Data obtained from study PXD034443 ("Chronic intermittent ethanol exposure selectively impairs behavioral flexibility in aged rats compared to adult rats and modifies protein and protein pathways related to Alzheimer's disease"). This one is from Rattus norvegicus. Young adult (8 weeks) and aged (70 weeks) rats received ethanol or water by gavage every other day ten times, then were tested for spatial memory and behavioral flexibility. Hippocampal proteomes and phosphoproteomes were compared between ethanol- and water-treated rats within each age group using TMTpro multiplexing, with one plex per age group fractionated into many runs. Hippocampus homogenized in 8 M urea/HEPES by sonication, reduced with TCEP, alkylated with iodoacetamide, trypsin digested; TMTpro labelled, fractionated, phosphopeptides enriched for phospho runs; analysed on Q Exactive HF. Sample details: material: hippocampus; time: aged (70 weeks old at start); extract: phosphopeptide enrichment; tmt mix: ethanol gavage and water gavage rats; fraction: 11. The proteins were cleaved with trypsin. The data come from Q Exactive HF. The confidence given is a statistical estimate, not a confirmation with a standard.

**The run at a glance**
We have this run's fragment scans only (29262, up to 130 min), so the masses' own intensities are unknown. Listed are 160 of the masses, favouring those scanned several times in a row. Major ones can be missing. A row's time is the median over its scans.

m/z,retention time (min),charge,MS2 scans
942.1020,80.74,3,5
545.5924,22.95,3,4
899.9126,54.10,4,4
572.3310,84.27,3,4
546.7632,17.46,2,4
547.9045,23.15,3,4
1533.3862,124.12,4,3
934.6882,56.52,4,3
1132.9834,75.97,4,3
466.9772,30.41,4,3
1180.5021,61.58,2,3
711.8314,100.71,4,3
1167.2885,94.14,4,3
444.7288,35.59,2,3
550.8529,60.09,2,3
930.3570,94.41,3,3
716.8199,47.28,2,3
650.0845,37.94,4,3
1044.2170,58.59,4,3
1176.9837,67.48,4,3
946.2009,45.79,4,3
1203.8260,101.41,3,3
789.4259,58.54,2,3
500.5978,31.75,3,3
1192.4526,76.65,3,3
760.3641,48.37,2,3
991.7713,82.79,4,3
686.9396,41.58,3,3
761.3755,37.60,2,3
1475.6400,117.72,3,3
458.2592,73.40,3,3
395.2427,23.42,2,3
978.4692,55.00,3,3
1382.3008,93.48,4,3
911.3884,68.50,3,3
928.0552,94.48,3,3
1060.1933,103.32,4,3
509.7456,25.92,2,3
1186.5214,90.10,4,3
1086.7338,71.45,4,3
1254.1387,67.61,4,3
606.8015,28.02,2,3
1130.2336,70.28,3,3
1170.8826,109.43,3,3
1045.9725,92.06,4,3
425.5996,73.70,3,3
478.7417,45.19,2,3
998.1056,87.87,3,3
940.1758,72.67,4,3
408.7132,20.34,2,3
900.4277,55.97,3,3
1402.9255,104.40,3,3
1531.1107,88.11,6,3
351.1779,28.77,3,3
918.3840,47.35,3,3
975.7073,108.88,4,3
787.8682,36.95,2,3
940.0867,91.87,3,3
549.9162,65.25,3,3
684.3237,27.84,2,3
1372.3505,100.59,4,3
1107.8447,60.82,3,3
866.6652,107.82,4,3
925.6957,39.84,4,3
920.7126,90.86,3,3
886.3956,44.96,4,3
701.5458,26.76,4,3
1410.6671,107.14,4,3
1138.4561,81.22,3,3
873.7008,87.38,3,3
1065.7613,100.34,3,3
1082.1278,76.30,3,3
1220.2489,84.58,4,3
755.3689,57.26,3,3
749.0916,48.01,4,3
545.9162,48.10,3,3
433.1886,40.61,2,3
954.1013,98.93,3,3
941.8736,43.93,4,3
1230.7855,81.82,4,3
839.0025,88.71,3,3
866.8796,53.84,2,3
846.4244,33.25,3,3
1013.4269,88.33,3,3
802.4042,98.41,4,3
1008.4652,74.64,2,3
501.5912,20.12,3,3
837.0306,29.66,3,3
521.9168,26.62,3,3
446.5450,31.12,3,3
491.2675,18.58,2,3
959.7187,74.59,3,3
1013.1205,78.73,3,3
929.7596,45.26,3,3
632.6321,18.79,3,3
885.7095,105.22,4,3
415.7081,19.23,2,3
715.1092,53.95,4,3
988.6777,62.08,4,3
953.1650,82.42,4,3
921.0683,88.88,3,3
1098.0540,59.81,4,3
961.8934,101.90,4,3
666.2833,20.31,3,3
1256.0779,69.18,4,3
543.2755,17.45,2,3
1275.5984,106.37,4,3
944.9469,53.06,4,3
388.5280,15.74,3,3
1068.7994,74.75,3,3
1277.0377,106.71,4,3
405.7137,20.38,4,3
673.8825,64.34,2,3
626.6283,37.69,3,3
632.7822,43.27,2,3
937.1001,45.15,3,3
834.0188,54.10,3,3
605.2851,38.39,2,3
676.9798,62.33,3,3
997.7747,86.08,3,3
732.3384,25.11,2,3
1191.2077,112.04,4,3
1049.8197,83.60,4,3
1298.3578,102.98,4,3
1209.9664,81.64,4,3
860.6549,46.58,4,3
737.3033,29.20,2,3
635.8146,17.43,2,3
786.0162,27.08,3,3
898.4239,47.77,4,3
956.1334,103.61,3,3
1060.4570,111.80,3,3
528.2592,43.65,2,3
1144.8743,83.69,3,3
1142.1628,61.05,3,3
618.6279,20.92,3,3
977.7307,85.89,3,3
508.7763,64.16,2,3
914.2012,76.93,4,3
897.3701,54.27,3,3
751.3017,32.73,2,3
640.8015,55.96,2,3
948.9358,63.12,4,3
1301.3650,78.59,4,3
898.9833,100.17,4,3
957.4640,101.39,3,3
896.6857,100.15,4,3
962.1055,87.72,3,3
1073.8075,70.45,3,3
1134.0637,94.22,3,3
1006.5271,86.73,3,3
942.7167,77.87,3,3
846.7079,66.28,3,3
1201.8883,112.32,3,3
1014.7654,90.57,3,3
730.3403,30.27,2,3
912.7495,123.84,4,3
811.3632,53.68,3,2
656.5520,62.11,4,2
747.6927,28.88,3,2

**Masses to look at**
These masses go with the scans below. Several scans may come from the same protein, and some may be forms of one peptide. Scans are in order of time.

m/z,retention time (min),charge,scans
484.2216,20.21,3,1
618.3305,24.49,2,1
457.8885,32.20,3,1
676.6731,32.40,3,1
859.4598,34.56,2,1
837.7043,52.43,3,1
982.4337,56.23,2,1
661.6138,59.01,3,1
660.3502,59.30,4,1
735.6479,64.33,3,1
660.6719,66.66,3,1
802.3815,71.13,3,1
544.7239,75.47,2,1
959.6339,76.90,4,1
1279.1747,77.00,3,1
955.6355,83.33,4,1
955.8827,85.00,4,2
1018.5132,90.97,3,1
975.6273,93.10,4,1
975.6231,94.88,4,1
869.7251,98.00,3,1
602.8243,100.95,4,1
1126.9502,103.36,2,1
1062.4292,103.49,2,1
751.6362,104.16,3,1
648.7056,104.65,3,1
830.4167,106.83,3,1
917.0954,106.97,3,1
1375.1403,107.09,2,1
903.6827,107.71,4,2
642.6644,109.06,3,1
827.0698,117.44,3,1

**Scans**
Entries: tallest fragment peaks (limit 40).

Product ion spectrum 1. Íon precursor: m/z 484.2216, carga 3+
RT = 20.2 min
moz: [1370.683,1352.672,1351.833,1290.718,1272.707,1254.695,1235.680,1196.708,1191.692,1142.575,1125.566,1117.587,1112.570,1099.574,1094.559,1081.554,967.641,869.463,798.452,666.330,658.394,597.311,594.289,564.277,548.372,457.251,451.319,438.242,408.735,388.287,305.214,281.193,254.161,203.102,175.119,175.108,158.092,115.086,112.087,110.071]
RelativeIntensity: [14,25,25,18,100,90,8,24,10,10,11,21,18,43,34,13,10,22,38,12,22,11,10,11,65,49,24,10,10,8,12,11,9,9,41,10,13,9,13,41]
Possible identities: {"(+304.21)-RGAS(+79.97)AS(+79.97)PQGR": "90%"}
Interpreted peaks: 457.251 y4+; 175.119 y1+; 658.394 b4-H3PO4+; 112.087 immonium R-NH3; 158.092 y1-NH3+; 305.214 tag ion; 597.311 y6-H3PO4+

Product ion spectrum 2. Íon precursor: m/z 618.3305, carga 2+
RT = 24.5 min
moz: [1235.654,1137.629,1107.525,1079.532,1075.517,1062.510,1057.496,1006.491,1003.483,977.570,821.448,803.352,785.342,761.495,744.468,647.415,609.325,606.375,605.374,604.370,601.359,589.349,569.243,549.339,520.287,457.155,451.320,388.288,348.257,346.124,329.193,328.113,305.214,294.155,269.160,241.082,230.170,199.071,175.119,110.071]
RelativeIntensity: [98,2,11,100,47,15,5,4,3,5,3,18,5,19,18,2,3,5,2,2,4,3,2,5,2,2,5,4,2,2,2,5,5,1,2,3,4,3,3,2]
Possible identities: {"(+42.01)-SESEPGRK(+304.21)": "99%"}
Interpreted peaks: 1235.654 precursor+; 761.495 y4+; 744.468 y4-NH3+; 785.342 b7+; 451.320 y1+; 977.570 y6+; 305.214 tag ion; 328.113 b3-H2O+; 609.325 precursor-H2O++; 241.082 b2-H2O+; 346.124 b3+; 647.415 y3-NH3+; 457.155 b4-H2O+

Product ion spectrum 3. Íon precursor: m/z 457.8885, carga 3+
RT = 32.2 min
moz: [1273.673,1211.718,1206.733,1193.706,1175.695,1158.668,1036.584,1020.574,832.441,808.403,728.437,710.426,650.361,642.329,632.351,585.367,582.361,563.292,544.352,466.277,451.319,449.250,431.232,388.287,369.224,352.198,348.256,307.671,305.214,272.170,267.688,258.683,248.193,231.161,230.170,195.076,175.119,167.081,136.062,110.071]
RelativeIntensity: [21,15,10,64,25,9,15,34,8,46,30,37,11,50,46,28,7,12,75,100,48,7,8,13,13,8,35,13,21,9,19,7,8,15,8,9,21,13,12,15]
Possible identities: {"(+304.21)-RT(+79.97)PS(+79.97)PPPR": "95%"}
Interpreted peaks: 466.277 y4+; 544.352 b2-H3PO4+; 642.329 b2+; 808.403 b4-H3PO4+; 632.351 y6-H3PO4+; 175.119 y1+; 305.214 tag ion; 231.161 b1++; 369.224 y3+; 272.170 y2+; 352.198 y3-NH3+; 449.250 y4-NH3+

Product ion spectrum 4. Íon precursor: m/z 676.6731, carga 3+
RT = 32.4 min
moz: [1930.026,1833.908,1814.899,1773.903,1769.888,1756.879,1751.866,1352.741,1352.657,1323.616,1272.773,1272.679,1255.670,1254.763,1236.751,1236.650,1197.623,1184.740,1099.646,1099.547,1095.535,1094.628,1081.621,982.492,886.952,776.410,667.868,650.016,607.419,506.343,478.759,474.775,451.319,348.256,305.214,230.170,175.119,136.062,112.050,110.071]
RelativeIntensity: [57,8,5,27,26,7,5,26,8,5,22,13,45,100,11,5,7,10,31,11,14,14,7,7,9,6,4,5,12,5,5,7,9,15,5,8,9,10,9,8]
Possible identities: {"(+304.21)-EENVHS(+79.97)PEDK(+304.21)R": "90%"}
Interpreted peaks: 607.419 y2+; 175.119 y1+; 110.071 immonium H; 474.775 y5++; 982.492 b6-H3PO4+; 776.410 b4+; 305.214 tag ion; 1323.616 b9-H3PO4+

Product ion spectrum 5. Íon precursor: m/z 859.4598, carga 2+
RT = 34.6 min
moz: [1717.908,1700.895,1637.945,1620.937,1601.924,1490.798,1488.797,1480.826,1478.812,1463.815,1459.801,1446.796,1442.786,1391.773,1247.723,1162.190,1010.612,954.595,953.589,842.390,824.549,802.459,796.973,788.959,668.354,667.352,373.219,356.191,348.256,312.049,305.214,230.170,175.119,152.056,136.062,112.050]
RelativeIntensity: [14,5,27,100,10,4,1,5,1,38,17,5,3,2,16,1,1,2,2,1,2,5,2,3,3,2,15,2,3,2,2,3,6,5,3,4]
Possible identities: {"(+304.21)-SK(+304.21)EGPGT(+79.97)PTR": "90%"}
Interpreted peaks: 1247.723 b7-H3PO4+; 373.219 y3+; 1717.908 precursor+; 175.119 y1+; 824.549 b2+; 667.352 y7-H3PO4+; 305.214 tag ion; 356.191 y3-NH3+; 954.595 b3+ M+1; 953.589 b3+; 1010.612 b4+

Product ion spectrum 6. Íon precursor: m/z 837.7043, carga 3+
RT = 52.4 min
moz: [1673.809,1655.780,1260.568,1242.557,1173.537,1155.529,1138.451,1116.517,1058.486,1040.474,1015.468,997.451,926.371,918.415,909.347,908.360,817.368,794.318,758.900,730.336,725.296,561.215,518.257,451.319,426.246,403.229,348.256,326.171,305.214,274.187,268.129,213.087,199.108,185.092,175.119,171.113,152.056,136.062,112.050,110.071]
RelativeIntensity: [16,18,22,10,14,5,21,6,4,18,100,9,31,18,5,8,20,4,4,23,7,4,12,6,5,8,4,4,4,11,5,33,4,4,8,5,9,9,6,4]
Possible identities: unknown

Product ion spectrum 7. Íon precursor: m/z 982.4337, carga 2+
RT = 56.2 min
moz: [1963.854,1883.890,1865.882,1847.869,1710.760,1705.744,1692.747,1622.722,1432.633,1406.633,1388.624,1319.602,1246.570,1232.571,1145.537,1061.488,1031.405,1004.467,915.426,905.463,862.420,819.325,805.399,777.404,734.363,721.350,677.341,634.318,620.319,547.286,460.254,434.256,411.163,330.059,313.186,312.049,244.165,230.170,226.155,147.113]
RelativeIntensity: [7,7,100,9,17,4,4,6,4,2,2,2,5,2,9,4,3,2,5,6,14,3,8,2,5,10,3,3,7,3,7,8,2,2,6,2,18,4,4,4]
Possible identities: {"(+304.21)-EGDAQGET(+79.97)ALMAAC(+57.02)R": "90%"}
Interpreted peaks: 862.420 b6+; 721.350 y6+; 1145.537 b9-H3PO4+; 434.256 b1+; 805.399 b5+; 1963.854 precursor+; 1432.633 y14-H3PO4+; 1061.488 y10-H3PO4+; 677.341 b4+; 777.404 a5+; 1004.467 y9-H3PO4+

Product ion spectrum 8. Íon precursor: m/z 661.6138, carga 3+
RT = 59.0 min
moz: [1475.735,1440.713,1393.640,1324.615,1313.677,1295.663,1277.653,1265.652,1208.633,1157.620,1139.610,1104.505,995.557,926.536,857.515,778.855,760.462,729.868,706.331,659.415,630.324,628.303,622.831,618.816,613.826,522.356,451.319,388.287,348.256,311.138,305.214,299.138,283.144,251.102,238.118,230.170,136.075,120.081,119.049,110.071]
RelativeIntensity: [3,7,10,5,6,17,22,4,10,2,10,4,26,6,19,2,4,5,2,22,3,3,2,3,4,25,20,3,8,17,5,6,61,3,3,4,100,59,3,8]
Possible identities: not identified

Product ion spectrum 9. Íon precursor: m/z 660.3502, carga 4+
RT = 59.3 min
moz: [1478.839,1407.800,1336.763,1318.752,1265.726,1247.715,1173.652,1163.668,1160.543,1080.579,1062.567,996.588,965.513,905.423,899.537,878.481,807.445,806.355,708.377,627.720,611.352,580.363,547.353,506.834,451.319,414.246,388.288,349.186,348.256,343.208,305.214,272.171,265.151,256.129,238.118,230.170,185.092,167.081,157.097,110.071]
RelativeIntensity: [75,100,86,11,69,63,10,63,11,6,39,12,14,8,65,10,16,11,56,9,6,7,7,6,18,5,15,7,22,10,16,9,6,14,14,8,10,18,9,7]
Possible identities: {"(+304.21)-RAPAAQPPATAAAPSAVGS(+79.97)PAAAPR": "99%"}
Interpreted peaks: 1407.800 b12+; 1336.763 b11+; 1478.839 b13+; 1265.726 b10+; 899.537 b6+; 1247.715 b10-H2O+; 708.377 y8-H3PO4+; 1062.567 y12-H3PO4+; 167.081 internal PS-H2O; 807.445 y9-H3PO4+; 305.214 tag ion; 965.513 y11-H3PO4+; 256.129 internal APS; 238.118 internal APS-H2O; 996.588 b7+; 806.355 y8+; 1318.752 b11-H2O+; 1160.543 y12+; 878.481 y10-H3PO4+; 185.092 internal PS; 343.208 y3+; 157.097 internal VG; 272.171 y2+; 905.423 y9+; 414.246 y4+

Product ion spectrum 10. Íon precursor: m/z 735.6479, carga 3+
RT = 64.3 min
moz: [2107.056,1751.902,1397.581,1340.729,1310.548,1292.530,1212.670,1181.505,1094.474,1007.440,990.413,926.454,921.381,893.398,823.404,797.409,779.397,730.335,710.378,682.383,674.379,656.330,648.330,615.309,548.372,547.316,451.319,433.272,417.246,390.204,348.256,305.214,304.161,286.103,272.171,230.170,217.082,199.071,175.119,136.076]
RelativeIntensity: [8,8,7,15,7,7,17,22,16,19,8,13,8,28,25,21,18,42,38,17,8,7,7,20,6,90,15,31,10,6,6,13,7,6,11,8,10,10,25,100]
Possible identities: {"(+304.21)-QNYSESSNYDS(+79.97)ELER": "99%"}
Interpreted peaks: 136.076 immonium Y; 547.316 b2+; 730.335 y6-H3PO4+; 710.378 b3+; 433.272 b1+; 893.398 y7-H3PO4+; 175.119 y1+; 1181.505 y10-H3PO4+; 797.409 b4+; 615.309 y5-H3PO4+; 1007.440 y8-H3PO4+; 779.397 b4-H2O+; 682.383 a3+; 1094.474 y9-H3PO4+; 926.454 b5+; 305.214 tag ion; 217.082 internal SE; 417.246 y3+; 199.071 internal SE-H2O; 304.161 y2+; 1310.548 y11-H3PO4+; 1397.581 y12-H3PO4+

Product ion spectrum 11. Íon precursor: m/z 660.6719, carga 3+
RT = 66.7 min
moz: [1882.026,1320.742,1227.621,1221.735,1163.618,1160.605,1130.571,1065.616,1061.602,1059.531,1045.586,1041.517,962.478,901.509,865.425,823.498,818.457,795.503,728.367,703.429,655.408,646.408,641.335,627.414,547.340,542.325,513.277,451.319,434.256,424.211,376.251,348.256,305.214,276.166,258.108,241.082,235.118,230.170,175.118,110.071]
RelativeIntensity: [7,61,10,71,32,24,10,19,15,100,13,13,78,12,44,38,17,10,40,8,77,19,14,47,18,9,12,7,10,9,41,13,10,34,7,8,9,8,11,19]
Possible identities: {"(+304.21)-APS(+79.97)LPAPPHSGAPGSPR": "99%"}
Interpreted peaks: 1059.531 y11+; 962.478 y10+; 655.408 b4-H3PO4+; 865.425 y9+; 376.251 b1+; 728.367 y8+; 823.498 b6-H3PO4+; 110.071 immonium H; 641.335 y7+; 1041.517 y11-H2O+; 348.256 a1+; 513.277 y5+; 175.118 y1+; 305.214 tag ion; 1130.571 y12+; 1227.621 y13+; 235.118 internal PH; 542.325 b3-H3PO4+; 424.211 y9-H2O++

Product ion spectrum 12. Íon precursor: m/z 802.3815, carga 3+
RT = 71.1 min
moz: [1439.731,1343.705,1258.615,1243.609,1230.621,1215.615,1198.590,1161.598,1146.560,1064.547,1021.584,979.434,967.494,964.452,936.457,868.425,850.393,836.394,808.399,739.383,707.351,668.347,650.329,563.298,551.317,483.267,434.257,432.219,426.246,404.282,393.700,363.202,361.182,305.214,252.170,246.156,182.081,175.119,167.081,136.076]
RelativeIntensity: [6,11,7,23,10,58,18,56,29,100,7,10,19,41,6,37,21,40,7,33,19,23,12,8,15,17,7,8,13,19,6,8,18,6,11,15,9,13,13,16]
Possible identities: {"(+304.21)-EESGEQLS(+79.97)PPVEAGQGPPGR": "99%"}
Interpreted peaks: 1064.547 y11+; 1161.598 y12+; 964.452 b6+; 836.394 b5+; 868.425 y9+; 739.383 y8+; 1146.560 b8-H3PO4+; 1243.609 b9-H3PO4+; 668.347 y7+; 707.351 b4+; 967.494 y10+; 483.267 y5+; 175.119 y1+; 426.246 y4+; 650.329 b3+; 1343.705 y14-H3PO4+; 1230.621 y13-H3PO4+; 563.298 b2+; 808.399 a5+; 434.257 b1+; 305.214 tag ion; 1439.731 b11-H3PO4+; 936.457 a6+

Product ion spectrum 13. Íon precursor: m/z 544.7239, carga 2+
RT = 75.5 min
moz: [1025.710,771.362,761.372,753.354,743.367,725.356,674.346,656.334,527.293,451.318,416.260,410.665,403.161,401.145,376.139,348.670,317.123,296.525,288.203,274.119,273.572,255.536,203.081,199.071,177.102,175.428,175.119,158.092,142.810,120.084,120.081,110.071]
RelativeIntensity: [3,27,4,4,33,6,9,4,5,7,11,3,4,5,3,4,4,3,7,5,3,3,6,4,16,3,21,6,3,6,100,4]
Possible identities: no peptide assigned

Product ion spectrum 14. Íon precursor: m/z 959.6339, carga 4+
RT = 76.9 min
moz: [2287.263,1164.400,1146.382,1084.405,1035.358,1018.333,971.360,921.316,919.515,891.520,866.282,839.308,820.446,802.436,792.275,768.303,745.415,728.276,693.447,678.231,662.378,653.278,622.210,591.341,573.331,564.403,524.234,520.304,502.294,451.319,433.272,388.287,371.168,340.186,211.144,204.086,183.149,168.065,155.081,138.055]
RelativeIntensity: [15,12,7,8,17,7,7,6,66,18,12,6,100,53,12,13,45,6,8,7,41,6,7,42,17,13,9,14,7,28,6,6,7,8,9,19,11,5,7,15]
Possible identities: {"(+304.21)-GASAATGVPLES(+79.97)DEDSNDNDNDLENENC(+57.02)M(+15.99)HTN": "45%", "(+304.21)-GASAATGVPLESDEDS(+79.97)NDNDNDLENENC(+57.02)M(+15.99)HTN": "40%"}
Same sequence; the site is what is uncertain.
Interpreted peaks, taking the likeliest candidate: 820.446 b7+; 919.515 b8+; 802.436 b7-H2O+; 745.415 b6-H2O+; 591.341 b4+; 662.378 b5+; 891.520 a8+; 1035.358 y8+; 573.331 b4-H2O+; 520.304 b3+; 792.275 y6+; 1164.400 y9+; 183.149 internal PL-CO; 211.144 internal PL; 340.186 internal PLE; 971.360 y8-CH4SO+; 1146.382 y9-H2O+; 622.210 internal PLES(+79.97)D; 371.168 y3+; 502.294 b3-H2O+; 1018.333 y8-NH3+; 678.231 y5+; 921.316 y7+; 433.272 b2+; 728.276 y6-CH4SO+

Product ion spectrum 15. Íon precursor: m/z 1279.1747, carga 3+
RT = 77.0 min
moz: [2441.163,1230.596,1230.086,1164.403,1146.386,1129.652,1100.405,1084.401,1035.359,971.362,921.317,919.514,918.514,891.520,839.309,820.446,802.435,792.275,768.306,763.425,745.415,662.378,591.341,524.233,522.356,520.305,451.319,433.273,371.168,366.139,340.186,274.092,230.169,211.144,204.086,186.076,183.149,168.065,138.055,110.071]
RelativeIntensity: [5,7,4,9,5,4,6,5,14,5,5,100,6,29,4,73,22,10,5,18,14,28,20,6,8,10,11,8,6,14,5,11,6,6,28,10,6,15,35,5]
Possible identities: {"(+304.21)-GASAATGVPLES(+79.97)DEDSNDNDNDLENENC(+57.02)M(+15.99)HTN": "50%", "(+304.21)-GASAATGVPLESDEDS(+79.97)NDNDNDLENENC(+57.02)M(+15.99)HTN": "35%"}
Same sequence; the site is what is uncertain.
Interpreted peaks, taking the likeliest candidate: 919.514 b8+; 820.446 b7+; 891.520 a8+; 662.378 b5+; 802.435 b7-H2O+; 591.341 b4+; 763.425 b6+; 1035.359 y8+; 745.415 b6-H2O+; 792.275 y6+; 520.305 b3+; 1164.403 y9+; 433.273 b2+; 371.168 y3+; 183.149 internal PL-CO; 1100.405 y9-CH4SO+; 211.144 internal PL; 971.362 y8-CH4SO+; 921.317 y7+; 340.186 internal PLE; 1146.386 y9-H2O+; 110.071 immonium H; 1129.652 b10+

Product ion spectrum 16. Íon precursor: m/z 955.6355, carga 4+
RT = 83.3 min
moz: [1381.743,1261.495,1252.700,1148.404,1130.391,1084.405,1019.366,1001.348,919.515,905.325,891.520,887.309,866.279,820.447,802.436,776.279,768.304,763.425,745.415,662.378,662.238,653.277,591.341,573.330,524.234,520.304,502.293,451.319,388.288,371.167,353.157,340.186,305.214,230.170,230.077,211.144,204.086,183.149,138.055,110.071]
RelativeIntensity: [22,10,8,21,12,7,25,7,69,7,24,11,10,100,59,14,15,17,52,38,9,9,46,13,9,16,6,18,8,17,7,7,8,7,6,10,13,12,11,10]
Possible identities: {"(+304.21)-GASAATGVPLES(+79.97)DEDSNDNDNDLENENC(+57.02)MHTN": "45%", "(+304.21)-GASAATGVPLESDEDS(+79.97)NDNDNDLENENC(+57.02)MHTN": "40%"}
Same sequence; the site is what is uncertain.
Interpreted peaks, taking the likeliest candidate: 820.447 b7+; 919.515 b8+; 802.436 b7-H2O+; 745.415 b6-H2O+; 591.341 b4+; 662.378 b5+; 1019.366 y8+; 891.520 a8+; 1148.404 y9+; 371.167 y3+; 763.425 b6+; 520.304 b3+; 776.279 y6+; 573.330 b4-H2O+; 183.149 internal PL-CO; 1130.391 y9-H2O+; 887.309 y7-H2O+; 110.071 immonium H; 1261.495 y10+; 211.144 internal PL; 662.238 y5+; 305.214 tag ion; 353.157 y3-H2O+; 905.325 y7+; 1001.348 y8-H2O+; 340.186 internal PLE; 502.293 b3-H2O+; 230.077 internal ND

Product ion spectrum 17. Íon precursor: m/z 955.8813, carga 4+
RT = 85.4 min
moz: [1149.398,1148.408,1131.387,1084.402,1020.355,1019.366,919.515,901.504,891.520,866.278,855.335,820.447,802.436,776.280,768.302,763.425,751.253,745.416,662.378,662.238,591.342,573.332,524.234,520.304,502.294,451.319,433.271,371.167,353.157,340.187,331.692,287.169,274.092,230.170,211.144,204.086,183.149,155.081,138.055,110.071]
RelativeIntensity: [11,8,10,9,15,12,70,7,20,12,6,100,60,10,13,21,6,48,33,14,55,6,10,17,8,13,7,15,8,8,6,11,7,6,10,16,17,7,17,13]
Possible identities: {"(+304.21)-GASAATGVPLES(+79.97)DEDSNDNDN(+0.98)DLENENC(+57.02)MHTN": "20%", "(+304.21)-GASAATGVPLES(+79.97)DEDSN(+0.98)DNDNDLENENC(+57.02)MHTN": "20%", "(+304.21)-GASAATGVPLES(+79.97)DEDSNDN(+0.98)DNDLENENC(+57.02)MHTN": "20%", "(+304.21)-GASAATGVPLES(+79.97)DEDSNDNDNDLEN(+0.98)ENC(+57.02)MHTN": "10%"}
Interpreted peaks, taking the likeliest candidate: 820.447 b7+; 919.515 b8+; 802.436 b7-H2O+; 591.342 b4+; 745.416 b6-H2O+; 662.378 b5+; 763.425 b6+; 891.520 a8+; 520.304 b3+; 183.149 internal PL-CO; 371.167 y3+; 662.238 y5+; 110.071 immonium H; 1019.366 y8+; 1131.387 y9-NH3+; 776.280 y6+; 211.144 internal PL; 502.294 b3-H2O+; 340.187 internal PLE; 1148.408 y9+; 353.157 y3-H2O+; 433.271 b2+; 901.504 b8-H2O+; 751.253 internal PLES(+79.97)DE; 573.332 b4-H2O+

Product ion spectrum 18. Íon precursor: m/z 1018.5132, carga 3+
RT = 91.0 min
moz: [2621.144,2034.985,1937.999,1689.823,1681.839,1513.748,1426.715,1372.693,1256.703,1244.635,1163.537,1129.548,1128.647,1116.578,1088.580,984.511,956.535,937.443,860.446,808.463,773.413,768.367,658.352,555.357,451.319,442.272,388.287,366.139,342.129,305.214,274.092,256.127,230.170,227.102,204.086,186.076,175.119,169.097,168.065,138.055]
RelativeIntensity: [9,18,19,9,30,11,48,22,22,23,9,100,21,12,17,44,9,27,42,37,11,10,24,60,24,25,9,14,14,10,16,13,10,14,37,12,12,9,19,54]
Possible identities: {"(+304.21)-HIPSS(+79.97)PLQQPASPSLPGDSPLSTEAR": "70%", "(+304.21)-HIPS(+79.97)SPLQQPASPSLPGDSPLSTEAR": "20%"}
Same sequence; the site is what is uncertain.
Interpreted peaks, taking the likeliest candidate: 1129.548 y11+; 555.357 b2+; 1426.715 y14+; 860.446 y8+; 808.463 b5-H3PO4+; 1681.839 y17+; 442.272 b1+; 658.352 y6-H2O+; 1244.635 b8+; 1372.693 b9+; 1088.580 a7+; 256.127 internal PAS; 1116.578 b7+; 175.119 y1+; 1513.748 y15+; 773.413 y7+; 305.214 tag ion; 169.097 internal PA

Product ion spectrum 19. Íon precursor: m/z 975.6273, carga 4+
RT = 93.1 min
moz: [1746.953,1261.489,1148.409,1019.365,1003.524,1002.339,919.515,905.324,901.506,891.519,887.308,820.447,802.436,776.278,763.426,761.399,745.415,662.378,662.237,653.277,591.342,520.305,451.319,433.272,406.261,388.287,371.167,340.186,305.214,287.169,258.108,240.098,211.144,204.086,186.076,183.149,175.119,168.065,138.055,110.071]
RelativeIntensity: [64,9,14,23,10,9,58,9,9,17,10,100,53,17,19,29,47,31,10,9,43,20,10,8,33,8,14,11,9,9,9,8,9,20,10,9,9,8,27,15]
Possible identities: {"(+304.21)-GASAATGVPLES(+79.97)DEDS(+79.97)NDNDNDLENENC(+57.02)MHTN": "90%"}
Interpreted peaks: 820.447 b7+; 919.515 b8+; 802.436 b7-H2O+; 745.415 b6-H2O+; 591.342 b4+; 662.378 b5+; 1019.365 y8+; 520.305 b3+; 763.426 b6+; 891.519 a8+; 776.278 y6+; 110.071 immonium H; 371.167 y3+; 1148.409 y9+; 340.186 internal PLE; 662.237 y5+; 887.308 y7-H2O+; 905.324 y7+; 183.149 internal PL-CO; 1002.339 y8-NH3+; 1261.489 y10+; 901.506 b8-H2O+; 211.144 internal PL; 305.214 tag ion; 433.272 b2+

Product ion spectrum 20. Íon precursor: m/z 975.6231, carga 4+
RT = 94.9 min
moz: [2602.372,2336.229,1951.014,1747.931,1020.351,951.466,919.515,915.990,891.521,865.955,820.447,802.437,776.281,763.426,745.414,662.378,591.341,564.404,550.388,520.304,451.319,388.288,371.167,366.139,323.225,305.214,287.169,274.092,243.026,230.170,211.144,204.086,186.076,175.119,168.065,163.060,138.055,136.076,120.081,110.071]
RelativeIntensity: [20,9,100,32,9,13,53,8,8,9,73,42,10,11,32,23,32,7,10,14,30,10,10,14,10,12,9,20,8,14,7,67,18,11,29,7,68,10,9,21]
Same precursor as scan 19, but 2 min later. Shared peaks include scan 19's b3+, b4+, b5+, b6+, b7+, b8+, y3+ and y6+.
Possible identities: {"(+304.21)-GASAATGVPLES(+79.97)DEDS(+79.97)NDNDNDLENENC(+57.02)MHTN": "90%"}
Interpreted peaks: 820.447 b7+; 919.515 b8+; 802.437 b7-H2O+; 745.414 b6-H2O+; 591.341 b4+; 662.378 b5+; 110.071 immonium H; 520.304 b3+; 305.214 tag ion; 763.426 b6+; 371.167 y3+; 776.281 y6+; 891.521 a8+

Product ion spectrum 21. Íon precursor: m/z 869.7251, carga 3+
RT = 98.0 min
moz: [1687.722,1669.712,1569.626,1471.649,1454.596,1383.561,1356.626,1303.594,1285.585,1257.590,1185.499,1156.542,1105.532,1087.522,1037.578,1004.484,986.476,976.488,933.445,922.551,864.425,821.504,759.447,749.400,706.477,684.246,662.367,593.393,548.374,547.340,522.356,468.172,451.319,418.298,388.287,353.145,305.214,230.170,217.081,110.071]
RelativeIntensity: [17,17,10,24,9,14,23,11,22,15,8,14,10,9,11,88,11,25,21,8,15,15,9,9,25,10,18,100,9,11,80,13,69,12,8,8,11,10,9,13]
Possible identities: {"(+304.21)-LEDSDS(+79.97)ATS(+79.97)EADTDIAAK(+304.21)": "90%", "(+304.21)-LEDSDS(+79.97)AT(+79.97)SEADTDIAAK(+304.21)": "5%"}
Same sequence; the site is what is uncertain.
Interpreted peaks, taking the likeliest candidate: 593.393 y3+; 1004.484 b7-H3PO4+; 522.356 y2+; 451.319 y1+; 706.477 y4+; 933.445 b6-H3PO4+; 662.367 b3+; 821.504 y5+; 864.425 b5+; 418.298 b1+; 547.340 b2+; 1037.578 y7+; 305.214 tag ion; 1105.532 b8-H3PO4+; 217.081 internal DT; 749.400 b4+; 922.551 y6+; 1185.499 b8-H2O+

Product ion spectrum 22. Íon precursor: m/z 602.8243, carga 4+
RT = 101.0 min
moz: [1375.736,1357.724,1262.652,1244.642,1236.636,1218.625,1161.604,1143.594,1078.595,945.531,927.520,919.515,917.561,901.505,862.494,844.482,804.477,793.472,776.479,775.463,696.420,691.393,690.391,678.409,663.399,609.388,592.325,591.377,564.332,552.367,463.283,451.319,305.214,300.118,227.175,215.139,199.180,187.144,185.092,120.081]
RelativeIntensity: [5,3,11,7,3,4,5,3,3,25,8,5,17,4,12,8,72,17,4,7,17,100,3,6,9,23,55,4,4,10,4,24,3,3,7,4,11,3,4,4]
Possible identities: {"(+304.21)-GTEVIIITTDTS(+79.97)PSGTK(+304.21)": "90%"}
Interpreted peaks: 691.393 b4+; 804.477 b5+; 592.325 b3+; 451.319 y1+; 609.388 y3+; 793.472 y5+; 917.561 b6+; 696.420 y4+; 862.494 y6-H3PO4+; 199.180 internal II-CO; 552.367 y2+; 663.399 a4+; 775.463 y5-H2O+; 227.175 internal II; 678.409 y4-H2O+; 185.092 internal PS; 776.479 a5+; 215.139 internal IT; 463.283 b2+; 591.377 y3-H2O+; 564.332 a3+; 187.144 internal IT-CO; 305.214 tag ion

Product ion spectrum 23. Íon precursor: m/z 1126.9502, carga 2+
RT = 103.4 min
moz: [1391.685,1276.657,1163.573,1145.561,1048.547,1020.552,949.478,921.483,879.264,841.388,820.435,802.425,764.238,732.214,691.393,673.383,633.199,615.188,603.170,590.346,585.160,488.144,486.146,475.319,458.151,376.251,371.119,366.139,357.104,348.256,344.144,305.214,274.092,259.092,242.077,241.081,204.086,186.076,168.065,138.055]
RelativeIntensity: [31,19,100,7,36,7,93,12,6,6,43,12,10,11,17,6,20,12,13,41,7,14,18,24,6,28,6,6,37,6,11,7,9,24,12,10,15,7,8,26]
Possible identities: {"(+304.21)-AVDTEEVDIDMDS(+79.97)GDEE": "99%"}
Interpreted peaks: 1163.573 b8+; 949.478 b6+; 820.435 b5+; 590.346 b3+; 1048.547 b7+; 1391.685 b10+; 376.251 b1+; 259.092 y2-H2O+; 475.319 b2+; 633.199 y6-H3PO4+; 1276.657 b9+; 691.393 b4+; 802.425 b5-H2O+; 921.483 a6+; 344.144 internal EVD; 764.238 y7-H3PO4+; 1145.561 b8-H2O+; 1020.552 a7+; 305.214 tag ion; 879.264 y8-H3PO4+; 673.383 b4-H2O+; 348.256 a1+

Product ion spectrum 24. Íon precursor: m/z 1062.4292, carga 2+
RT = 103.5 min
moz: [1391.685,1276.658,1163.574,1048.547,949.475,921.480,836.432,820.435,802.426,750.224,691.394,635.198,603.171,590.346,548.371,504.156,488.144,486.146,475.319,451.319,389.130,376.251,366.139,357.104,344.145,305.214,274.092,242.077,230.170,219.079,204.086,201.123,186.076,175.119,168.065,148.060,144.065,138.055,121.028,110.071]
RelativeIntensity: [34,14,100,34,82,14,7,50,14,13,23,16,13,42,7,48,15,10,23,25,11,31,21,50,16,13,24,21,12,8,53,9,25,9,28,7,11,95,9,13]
Compared with scan 23, this peptide measures about 129.04 Da lighter. Shared peaks include scan 23's b3+, b4+, b5+, b6+, b7+, b8+, b9+ and b10+.
Possible identities: {"(+304.21)-AVDTEEVDIDMDS(+79.97)GDE": "99%"}
Interpreted peaks: 1163.574 b8+; 949.475 b6+; 820.435 b5+; 504.156 y5-H3PO4+; 590.346 b3+; 1048.547 b7+; 1391.685 b10+; 376.251 b1+; 691.394 b4+; 475.319 b2+; 635.198 y6-H3PO4+; 344.145 internal EVD; 921.480 a6+; 1276.658 b9+; 802.426 b5-H2O+; 305.214 tag ion; 750.224 y7-H3PO4+; 389.130 y4-H3PO4+; 148.060 y1+

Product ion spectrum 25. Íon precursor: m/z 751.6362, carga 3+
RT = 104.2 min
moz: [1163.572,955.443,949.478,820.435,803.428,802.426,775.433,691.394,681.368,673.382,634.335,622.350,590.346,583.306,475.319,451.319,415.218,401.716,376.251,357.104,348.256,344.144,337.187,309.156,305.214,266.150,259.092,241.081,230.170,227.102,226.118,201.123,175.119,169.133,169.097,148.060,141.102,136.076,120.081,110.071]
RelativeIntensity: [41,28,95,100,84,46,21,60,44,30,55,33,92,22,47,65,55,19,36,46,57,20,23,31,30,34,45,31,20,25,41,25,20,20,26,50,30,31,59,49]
Same neutral mass as scan 23, in a different charge state. Shared peaks include that scan's b1+, b2+, b3+, b4+, b5+, b6+ and b8+.
Possible identities: {"(+304.21)-AVDTEEVDIDMDS(+79.97)GDEE": "99%"}
Interpreted peaks: 820.435 b5+; 949.478 b6+; 590.346 b3+; 691.394 b4+; 348.256 a1+; 148.060 y1+; 475.319 b2+; 802.426 b5-H2O+; 259.092 y2-H2O+; 1163.572 b8+; 376.251 b1+; 673.382 b4-H2O+; 305.214 tag ion; 344.144 internal EVD

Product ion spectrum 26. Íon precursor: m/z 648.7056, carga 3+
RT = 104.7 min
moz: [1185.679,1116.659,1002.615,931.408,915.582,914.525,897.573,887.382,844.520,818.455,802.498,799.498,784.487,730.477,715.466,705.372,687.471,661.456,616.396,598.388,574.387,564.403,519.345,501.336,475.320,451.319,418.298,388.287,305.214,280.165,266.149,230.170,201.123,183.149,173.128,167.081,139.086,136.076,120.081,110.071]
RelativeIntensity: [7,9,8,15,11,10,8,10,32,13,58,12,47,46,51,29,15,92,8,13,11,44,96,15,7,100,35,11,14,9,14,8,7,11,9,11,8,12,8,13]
Possible identities: {"(+304.21)-LTPVSLSNS(+79.97)PLK(+304.21)": "99%"}
Interpreted peaks: 451.319 y1+; 519.345 b2+; 661.456 y3+; 802.498 b5+; 715.466 b4+; 784.487 b5-H2O+; 730.477 y4-H3PO4+; 564.403 y2+; 418.298 b1+; 844.520 y5-H3PO4+; 501.336 b2-H2O+; 687.471 a4+; 305.214 tag ion; 598.388 b3-H2O+; 915.582 b6+; 173.128 internal SL-CO; 1116.659 b8+; 897.573 b6-H2O+; 616.396 b3+; 1002.615 b7+; 1185.679 b9-H3PO4+; 201.123 internal SL

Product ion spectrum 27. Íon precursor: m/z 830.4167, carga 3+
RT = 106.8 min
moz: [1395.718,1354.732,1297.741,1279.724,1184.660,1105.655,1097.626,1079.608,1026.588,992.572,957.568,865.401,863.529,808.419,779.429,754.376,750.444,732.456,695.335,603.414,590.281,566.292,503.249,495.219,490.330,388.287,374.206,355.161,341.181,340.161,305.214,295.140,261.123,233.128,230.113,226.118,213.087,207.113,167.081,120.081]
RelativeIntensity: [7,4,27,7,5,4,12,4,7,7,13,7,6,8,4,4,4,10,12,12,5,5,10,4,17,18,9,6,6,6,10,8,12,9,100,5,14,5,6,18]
Possible identities: no confident match

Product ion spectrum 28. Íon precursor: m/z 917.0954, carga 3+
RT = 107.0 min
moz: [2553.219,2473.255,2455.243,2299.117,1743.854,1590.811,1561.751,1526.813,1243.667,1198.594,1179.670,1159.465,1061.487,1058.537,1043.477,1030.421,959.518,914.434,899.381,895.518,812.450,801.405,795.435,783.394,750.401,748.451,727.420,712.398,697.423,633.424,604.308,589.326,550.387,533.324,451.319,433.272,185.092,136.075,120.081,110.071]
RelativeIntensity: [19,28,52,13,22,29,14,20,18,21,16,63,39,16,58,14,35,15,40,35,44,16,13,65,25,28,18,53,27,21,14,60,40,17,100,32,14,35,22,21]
Possible identities: {"(+304.21)-GASS(+79.97)PDMEPSYGGGLFDM(+15.99)VK(+304.21)": "85%", "(+304.21)-GAS(+79.97)SPDMEPSYGGGLFDM(+15.99)VK(+304.21)": "15%"}
Same sequence; the site is what is uncertain.
Interpreted peaks, taking the likeliest candidate: 451.319 y1+; 1159.465 b8+; 589.326 b4-H3PO4+; 812.450 y4+; 899.381 b6+; 550.387 y2+; 1061.487 b8-H3PO4+; 136.075 immonium Y; 959.518 y5+; 895.518 y5-CH4SO+; 433.272 b2+; 1590.811 y12+; 748.451 y4-CH4SO+; 697.423 y3+; 120.081 immonium F; 633.424 y3-CH4SO+; 1526.813 y12-CH4SO+; 1243.667 y9+; 801.405 b6-H3PO4+; 1179.670 y9-CH4SO+; 185.092 internal PS; 1030.421 b7+

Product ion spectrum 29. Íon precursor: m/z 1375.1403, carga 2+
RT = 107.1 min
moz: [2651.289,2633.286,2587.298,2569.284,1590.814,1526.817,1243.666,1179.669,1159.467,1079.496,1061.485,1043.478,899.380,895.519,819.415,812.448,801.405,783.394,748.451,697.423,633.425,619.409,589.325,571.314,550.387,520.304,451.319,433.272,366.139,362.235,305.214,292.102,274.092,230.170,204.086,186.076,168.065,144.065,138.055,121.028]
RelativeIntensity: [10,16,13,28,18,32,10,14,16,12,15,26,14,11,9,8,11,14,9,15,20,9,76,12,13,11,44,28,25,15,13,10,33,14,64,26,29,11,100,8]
Same neutral mass as scan 28, in a different charge state and at about the same time. Shared peaks include that scan's b6+, b8+, y1+, y2+, y3+, y4+, y9+ and y12+.
Possible identities: {"(+304.21)-GASS(+79.97)PDMEPSYGGGLFDM(+15.99)VK(+304.21)": "99%"}
Interpreted peaks: 589.325 b4-H3PO4+; 451.319 y1+; 1526.817 y12-CH4SO+; 433.272 b2+; 633.425 y3-CH4SO+; 1590.814 y12+; 1159.467 b8+; 697.423 y3+; 1061.485 b8-H3PO4+; 362.235 b1+; 1179.669 y9-CH4SO+; 899.380 b6+; 305.214 tag ion; 550.387 y2+; 801.405 b6-H3PO4+; 520.304 b3+; 895.519 y5-CH4SO+; 1243.666 y9+; 748.451 y4-CH4SO+; 812.448 y4+

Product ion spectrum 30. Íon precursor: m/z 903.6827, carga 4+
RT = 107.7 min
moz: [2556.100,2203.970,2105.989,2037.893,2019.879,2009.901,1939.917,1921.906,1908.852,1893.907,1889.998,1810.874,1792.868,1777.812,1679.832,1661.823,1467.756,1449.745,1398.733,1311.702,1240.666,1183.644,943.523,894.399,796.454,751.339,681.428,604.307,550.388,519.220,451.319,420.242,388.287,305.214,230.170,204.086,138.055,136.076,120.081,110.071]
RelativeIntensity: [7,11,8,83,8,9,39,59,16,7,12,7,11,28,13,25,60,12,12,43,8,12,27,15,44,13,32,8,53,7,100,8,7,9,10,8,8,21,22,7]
Possible identities: {"(+304.21)-HRASTTDSSGASSPDM(+15.99)EPSYGGGLFDMVK(+304.21)": "75%", "(+304.21)-HRASTTDSSGASSP(+15.99)DMEPSYGGGLFDMVK(+304.21)": "10%"}
Same sequence; the site is what is uncertain.
Interpreted peaks, taking the likeliest candidate: 451.319 y1+; 2037.893 b17+; 550.388 y2+; 796.454 y4+; 681.428 y3+; 943.523 y5+; 120.081 immonium F; 136.076 immonium Y; 1908.852 b16+; 2203.970 b19-H2O+; 2009.901 a17+; 305.214 tag ion; 420.242 b5-H2O++; 2019.879 b17-H2O+; 519.220 internal PSYGGG; 2556.100 b23+; 110.071 immonium H

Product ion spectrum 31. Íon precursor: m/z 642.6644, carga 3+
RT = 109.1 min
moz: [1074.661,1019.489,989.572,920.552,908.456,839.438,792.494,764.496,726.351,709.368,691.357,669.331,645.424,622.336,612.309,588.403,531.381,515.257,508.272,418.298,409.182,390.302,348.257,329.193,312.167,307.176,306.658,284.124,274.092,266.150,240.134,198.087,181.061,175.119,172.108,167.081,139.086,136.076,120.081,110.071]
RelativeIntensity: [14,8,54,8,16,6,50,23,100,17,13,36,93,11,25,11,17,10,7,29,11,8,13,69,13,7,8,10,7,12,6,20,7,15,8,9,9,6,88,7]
Possible identities: {"(+304.21)-LLGGFQS(+79.97)LGGPGEPGR": "99%"}
Interpreted peaks: 726.351 y8+; 645.424 b4+; 120.081 immonium F; 329.193 y3+; 989.572 b7-H3PO4+; 792.494 b5+; 669.331 y7+; 418.298 b1+; 612.309 y6+; 764.496 a5+; 531.381 b2+; 908.456 y10-H3PO4+; 175.119 y1+; 312.167 y3-NH3+; 588.403 b3+; 515.257 y5+; 284.124 internal PGE; 920.552 b6+; 306.658 y6++; 390.302 a1+; 839.438 y9+

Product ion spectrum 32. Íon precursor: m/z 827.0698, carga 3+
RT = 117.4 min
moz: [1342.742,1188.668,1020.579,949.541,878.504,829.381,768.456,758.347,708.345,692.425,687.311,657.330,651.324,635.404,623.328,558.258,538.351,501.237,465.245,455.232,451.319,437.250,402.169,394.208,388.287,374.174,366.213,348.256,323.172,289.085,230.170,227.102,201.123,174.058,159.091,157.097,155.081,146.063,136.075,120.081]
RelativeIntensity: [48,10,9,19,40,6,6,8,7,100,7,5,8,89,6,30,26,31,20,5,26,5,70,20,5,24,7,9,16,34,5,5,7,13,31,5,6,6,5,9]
Possible identities: {"(+42.01)-MDLVGVSS(+79.97)PEPGPAAAWGPSK(+304.21)": "80%", "(+42.01)-MDLVGVS(+79.97)SPEPGPAAAWGPSK(+304.21)": "15%"}
Same sequence; the site is what is uncertain.
Interpreted peaks, taking the likeliest candidate: 692.425 y4+; 635.404 y3+; 402.169 b3+; 1342.742 y11+; 878.504 y5+; 289.085 b2+; 159.091 immonium W; 501.237 b4+; 558.258 b5+; 451.319 y1+; 538.351 y2+; 374.174 a3+; 465.245 internal PGPAAA; 394.208 internal PGPAA; 949.541 y6+; 323.172 internal PGPA; 174.058 b1+; 1188.668 y9+; 1020.579 y7+; 155.081 internal PG; 146.063 a1+; 657.330 b6+; 227.102 internal PE; 157.097 internal VG

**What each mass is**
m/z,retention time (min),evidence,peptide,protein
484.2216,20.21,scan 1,(+304.21)-RGAS(+79.97)AS(+79.97)PQGR,Srrm1
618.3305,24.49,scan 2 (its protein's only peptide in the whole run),(+42.01)-SESEPGRK(+304.21),Micos10 (rests on one peptide)
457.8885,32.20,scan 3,(+304.21)-RT(+79.97)PS(+79.97)PPPR,Srrm1
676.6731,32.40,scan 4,(+304.21)-EENVHS(+79.97)PEDK(+304.21)R,Atrx
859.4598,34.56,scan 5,(+304.21)-SK(+304.21)EGPGT(+79.97)PTR,Zbtb16
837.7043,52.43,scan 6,unassigned,-
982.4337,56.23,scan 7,(+304.21)-EGDAQGET(+79.97)ALMAAC(+57.02)R,Ankrd34a
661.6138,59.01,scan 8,unassigned,-
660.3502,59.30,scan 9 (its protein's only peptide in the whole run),(+304.21)-RAPAAQPPATAAAPSAVGS(+79.97)PAAAPR,Zbed5 (rests on one peptide)
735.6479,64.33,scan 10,(+304.21)-QNYSESSNYDS(+79.97)ELER,Atrx
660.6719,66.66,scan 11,(+304.21)-APS(+79.97)LPAPPHSGAPGSPR,Ankrd34a
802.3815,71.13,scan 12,(+304.21)-EESGEQLS(+79.97)PPVEAGQGPPGR,Zbtb16
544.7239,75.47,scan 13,unassigned,-
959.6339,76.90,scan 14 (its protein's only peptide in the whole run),(+304.21)-GASAATGVPLES(+79.97)DEDSNDNDNDLENENC(+57.02)M(+15.99)HTN (site uncertain),Usp15 (rests on one peptide)
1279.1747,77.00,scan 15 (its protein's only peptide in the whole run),(+304.21)-GASAATGVPLES(+79.97)DEDSNDNDNDLENENC(+57.02)M(+15.99)HTN (site uncertain),Usp15 (rests on one peptide)
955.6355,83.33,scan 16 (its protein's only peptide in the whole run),(+304.21)-GASAATGVPLES(+79.97)DEDSNDNDNDLENENC(+57.02)MHTN (site uncertain),Usp15 (rests on one peptide)
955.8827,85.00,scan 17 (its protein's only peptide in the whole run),(+304.21)-GASAATGVPLES(+79.97)DEDSNDNDN(+0.98)DLENENC(+57.02)MHTN (only a guess),"Usp15, if the peptide is right (rests on one peptide)"
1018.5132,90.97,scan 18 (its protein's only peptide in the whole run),(+304.21)-HIPSS(+79.97)PLQQPASPSLPGDSPLSTEAR (site uncertain),Svil (rests on one peptide)
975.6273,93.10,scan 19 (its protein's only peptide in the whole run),(+304.21)-GASAATGVPLES(+79.97)DEDS(+79.97)NDNDNDLENENC(+57.02)MHTN,Usp15 (rests on one peptide)
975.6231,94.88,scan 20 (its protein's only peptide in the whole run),(+304.21)-GASAATGVPLES(+79.97)DEDS(+79.97)NDNDNDLENENC(+57.02)MHTN,Usp15 (rests on one peptide)
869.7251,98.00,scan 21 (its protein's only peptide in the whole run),(+304.21)-LEDSDS(+79.97)ATS(+79.97)EADTDIAAK(+304.21) (site uncertain),Cep41 (rests on one peptide)
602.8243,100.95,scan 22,(+304.21)-GTEVIIITTDTS(+79.97)PSGTK(+304.21),Ankrd34a
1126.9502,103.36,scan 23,(+304.21)-AVDTEEVDIDMDS(+79.97)GDEE,"RCG46680, isoform CRA_b (A6IY09)"
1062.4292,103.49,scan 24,(+304.21)-AVDTEEVDIDMDS(+79.97)GDE,"RCG46680, isoform CRA_b (A6IY09)"
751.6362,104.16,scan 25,(+304.21)-AVDTEEVDIDMDS(+79.97)GDEE,"RCG46680, isoform CRA_b (A6IY09)"
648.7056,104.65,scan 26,(+304.21)-LTPVSLSNS(+79.97)PLK(+304.21),Atrx
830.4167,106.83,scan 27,unassigned,-
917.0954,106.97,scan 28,(+304.21)-GASS(+79.97)PDMEPSYGGGLFDM(+15.99)VK(+304.21) (site uncertain),Dnajc6
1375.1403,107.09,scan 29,(+304.21)-GASS(+79.97)PDMEPSYGGGLFDM(+15.99)VK(+304.21),Dnajc6
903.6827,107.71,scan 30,(+304.21)-HRASTTDSSGASSPDM(+15.99)EPSYGGGLFDMVK(+304.21) (site uncertain),Dnajc6
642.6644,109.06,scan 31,(+304.21)-LLGGFQS(+79.97)LGGPGEPGR,Ankrd34a
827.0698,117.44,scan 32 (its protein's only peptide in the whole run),(+42.01)-MDLVGVSS(+79.97)PEPGPAAAWGPSK(+304.21) (site uncertain),Riok3 (rests on one peptide)

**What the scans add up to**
- Scans 1 and 3: 2 peptides of Serine and arginine repetitive matrix 1 (Srrm1, F7FND9). These scans cover residues 598-605 and 719-728 of its 922 residues.
- Scans 4, 10 and 26: 3 peptides of Transcriptional regulator ATRX (Atrx, A0A8I6GFB1). These scans cover residues 582-593, 795-809 and 914-924 of its 2471 residues.
- Scans 5 and 12: 2 peptides of Promyelocytic leukemia zinc finger protein (Zbtb16, F7EQW2). These scans cover residues 276-285 and 300-319 of its 673 residues.
- Scans 7, 11, 22 and 31: 4 peptides of Ankyrin repeat domain-containing protein 34A (Ankrd34a, Q5BJT1). These scans cover residues 33-47, 138-154, 446-462 and 480-495 of its 495 residues.
- Scans 23, 24 and 25: 2 peptides of RCG46680, isoform CRA_b (rCG_46680, A6IY09). These scans cover residues 431-447 of its 447 residues.
- Scans 28, 29 and 30: 2 peptides of Auxilin (Dnajc6, A0A8I6AMT9). These scans cover residues 54-82 of its 968 residues.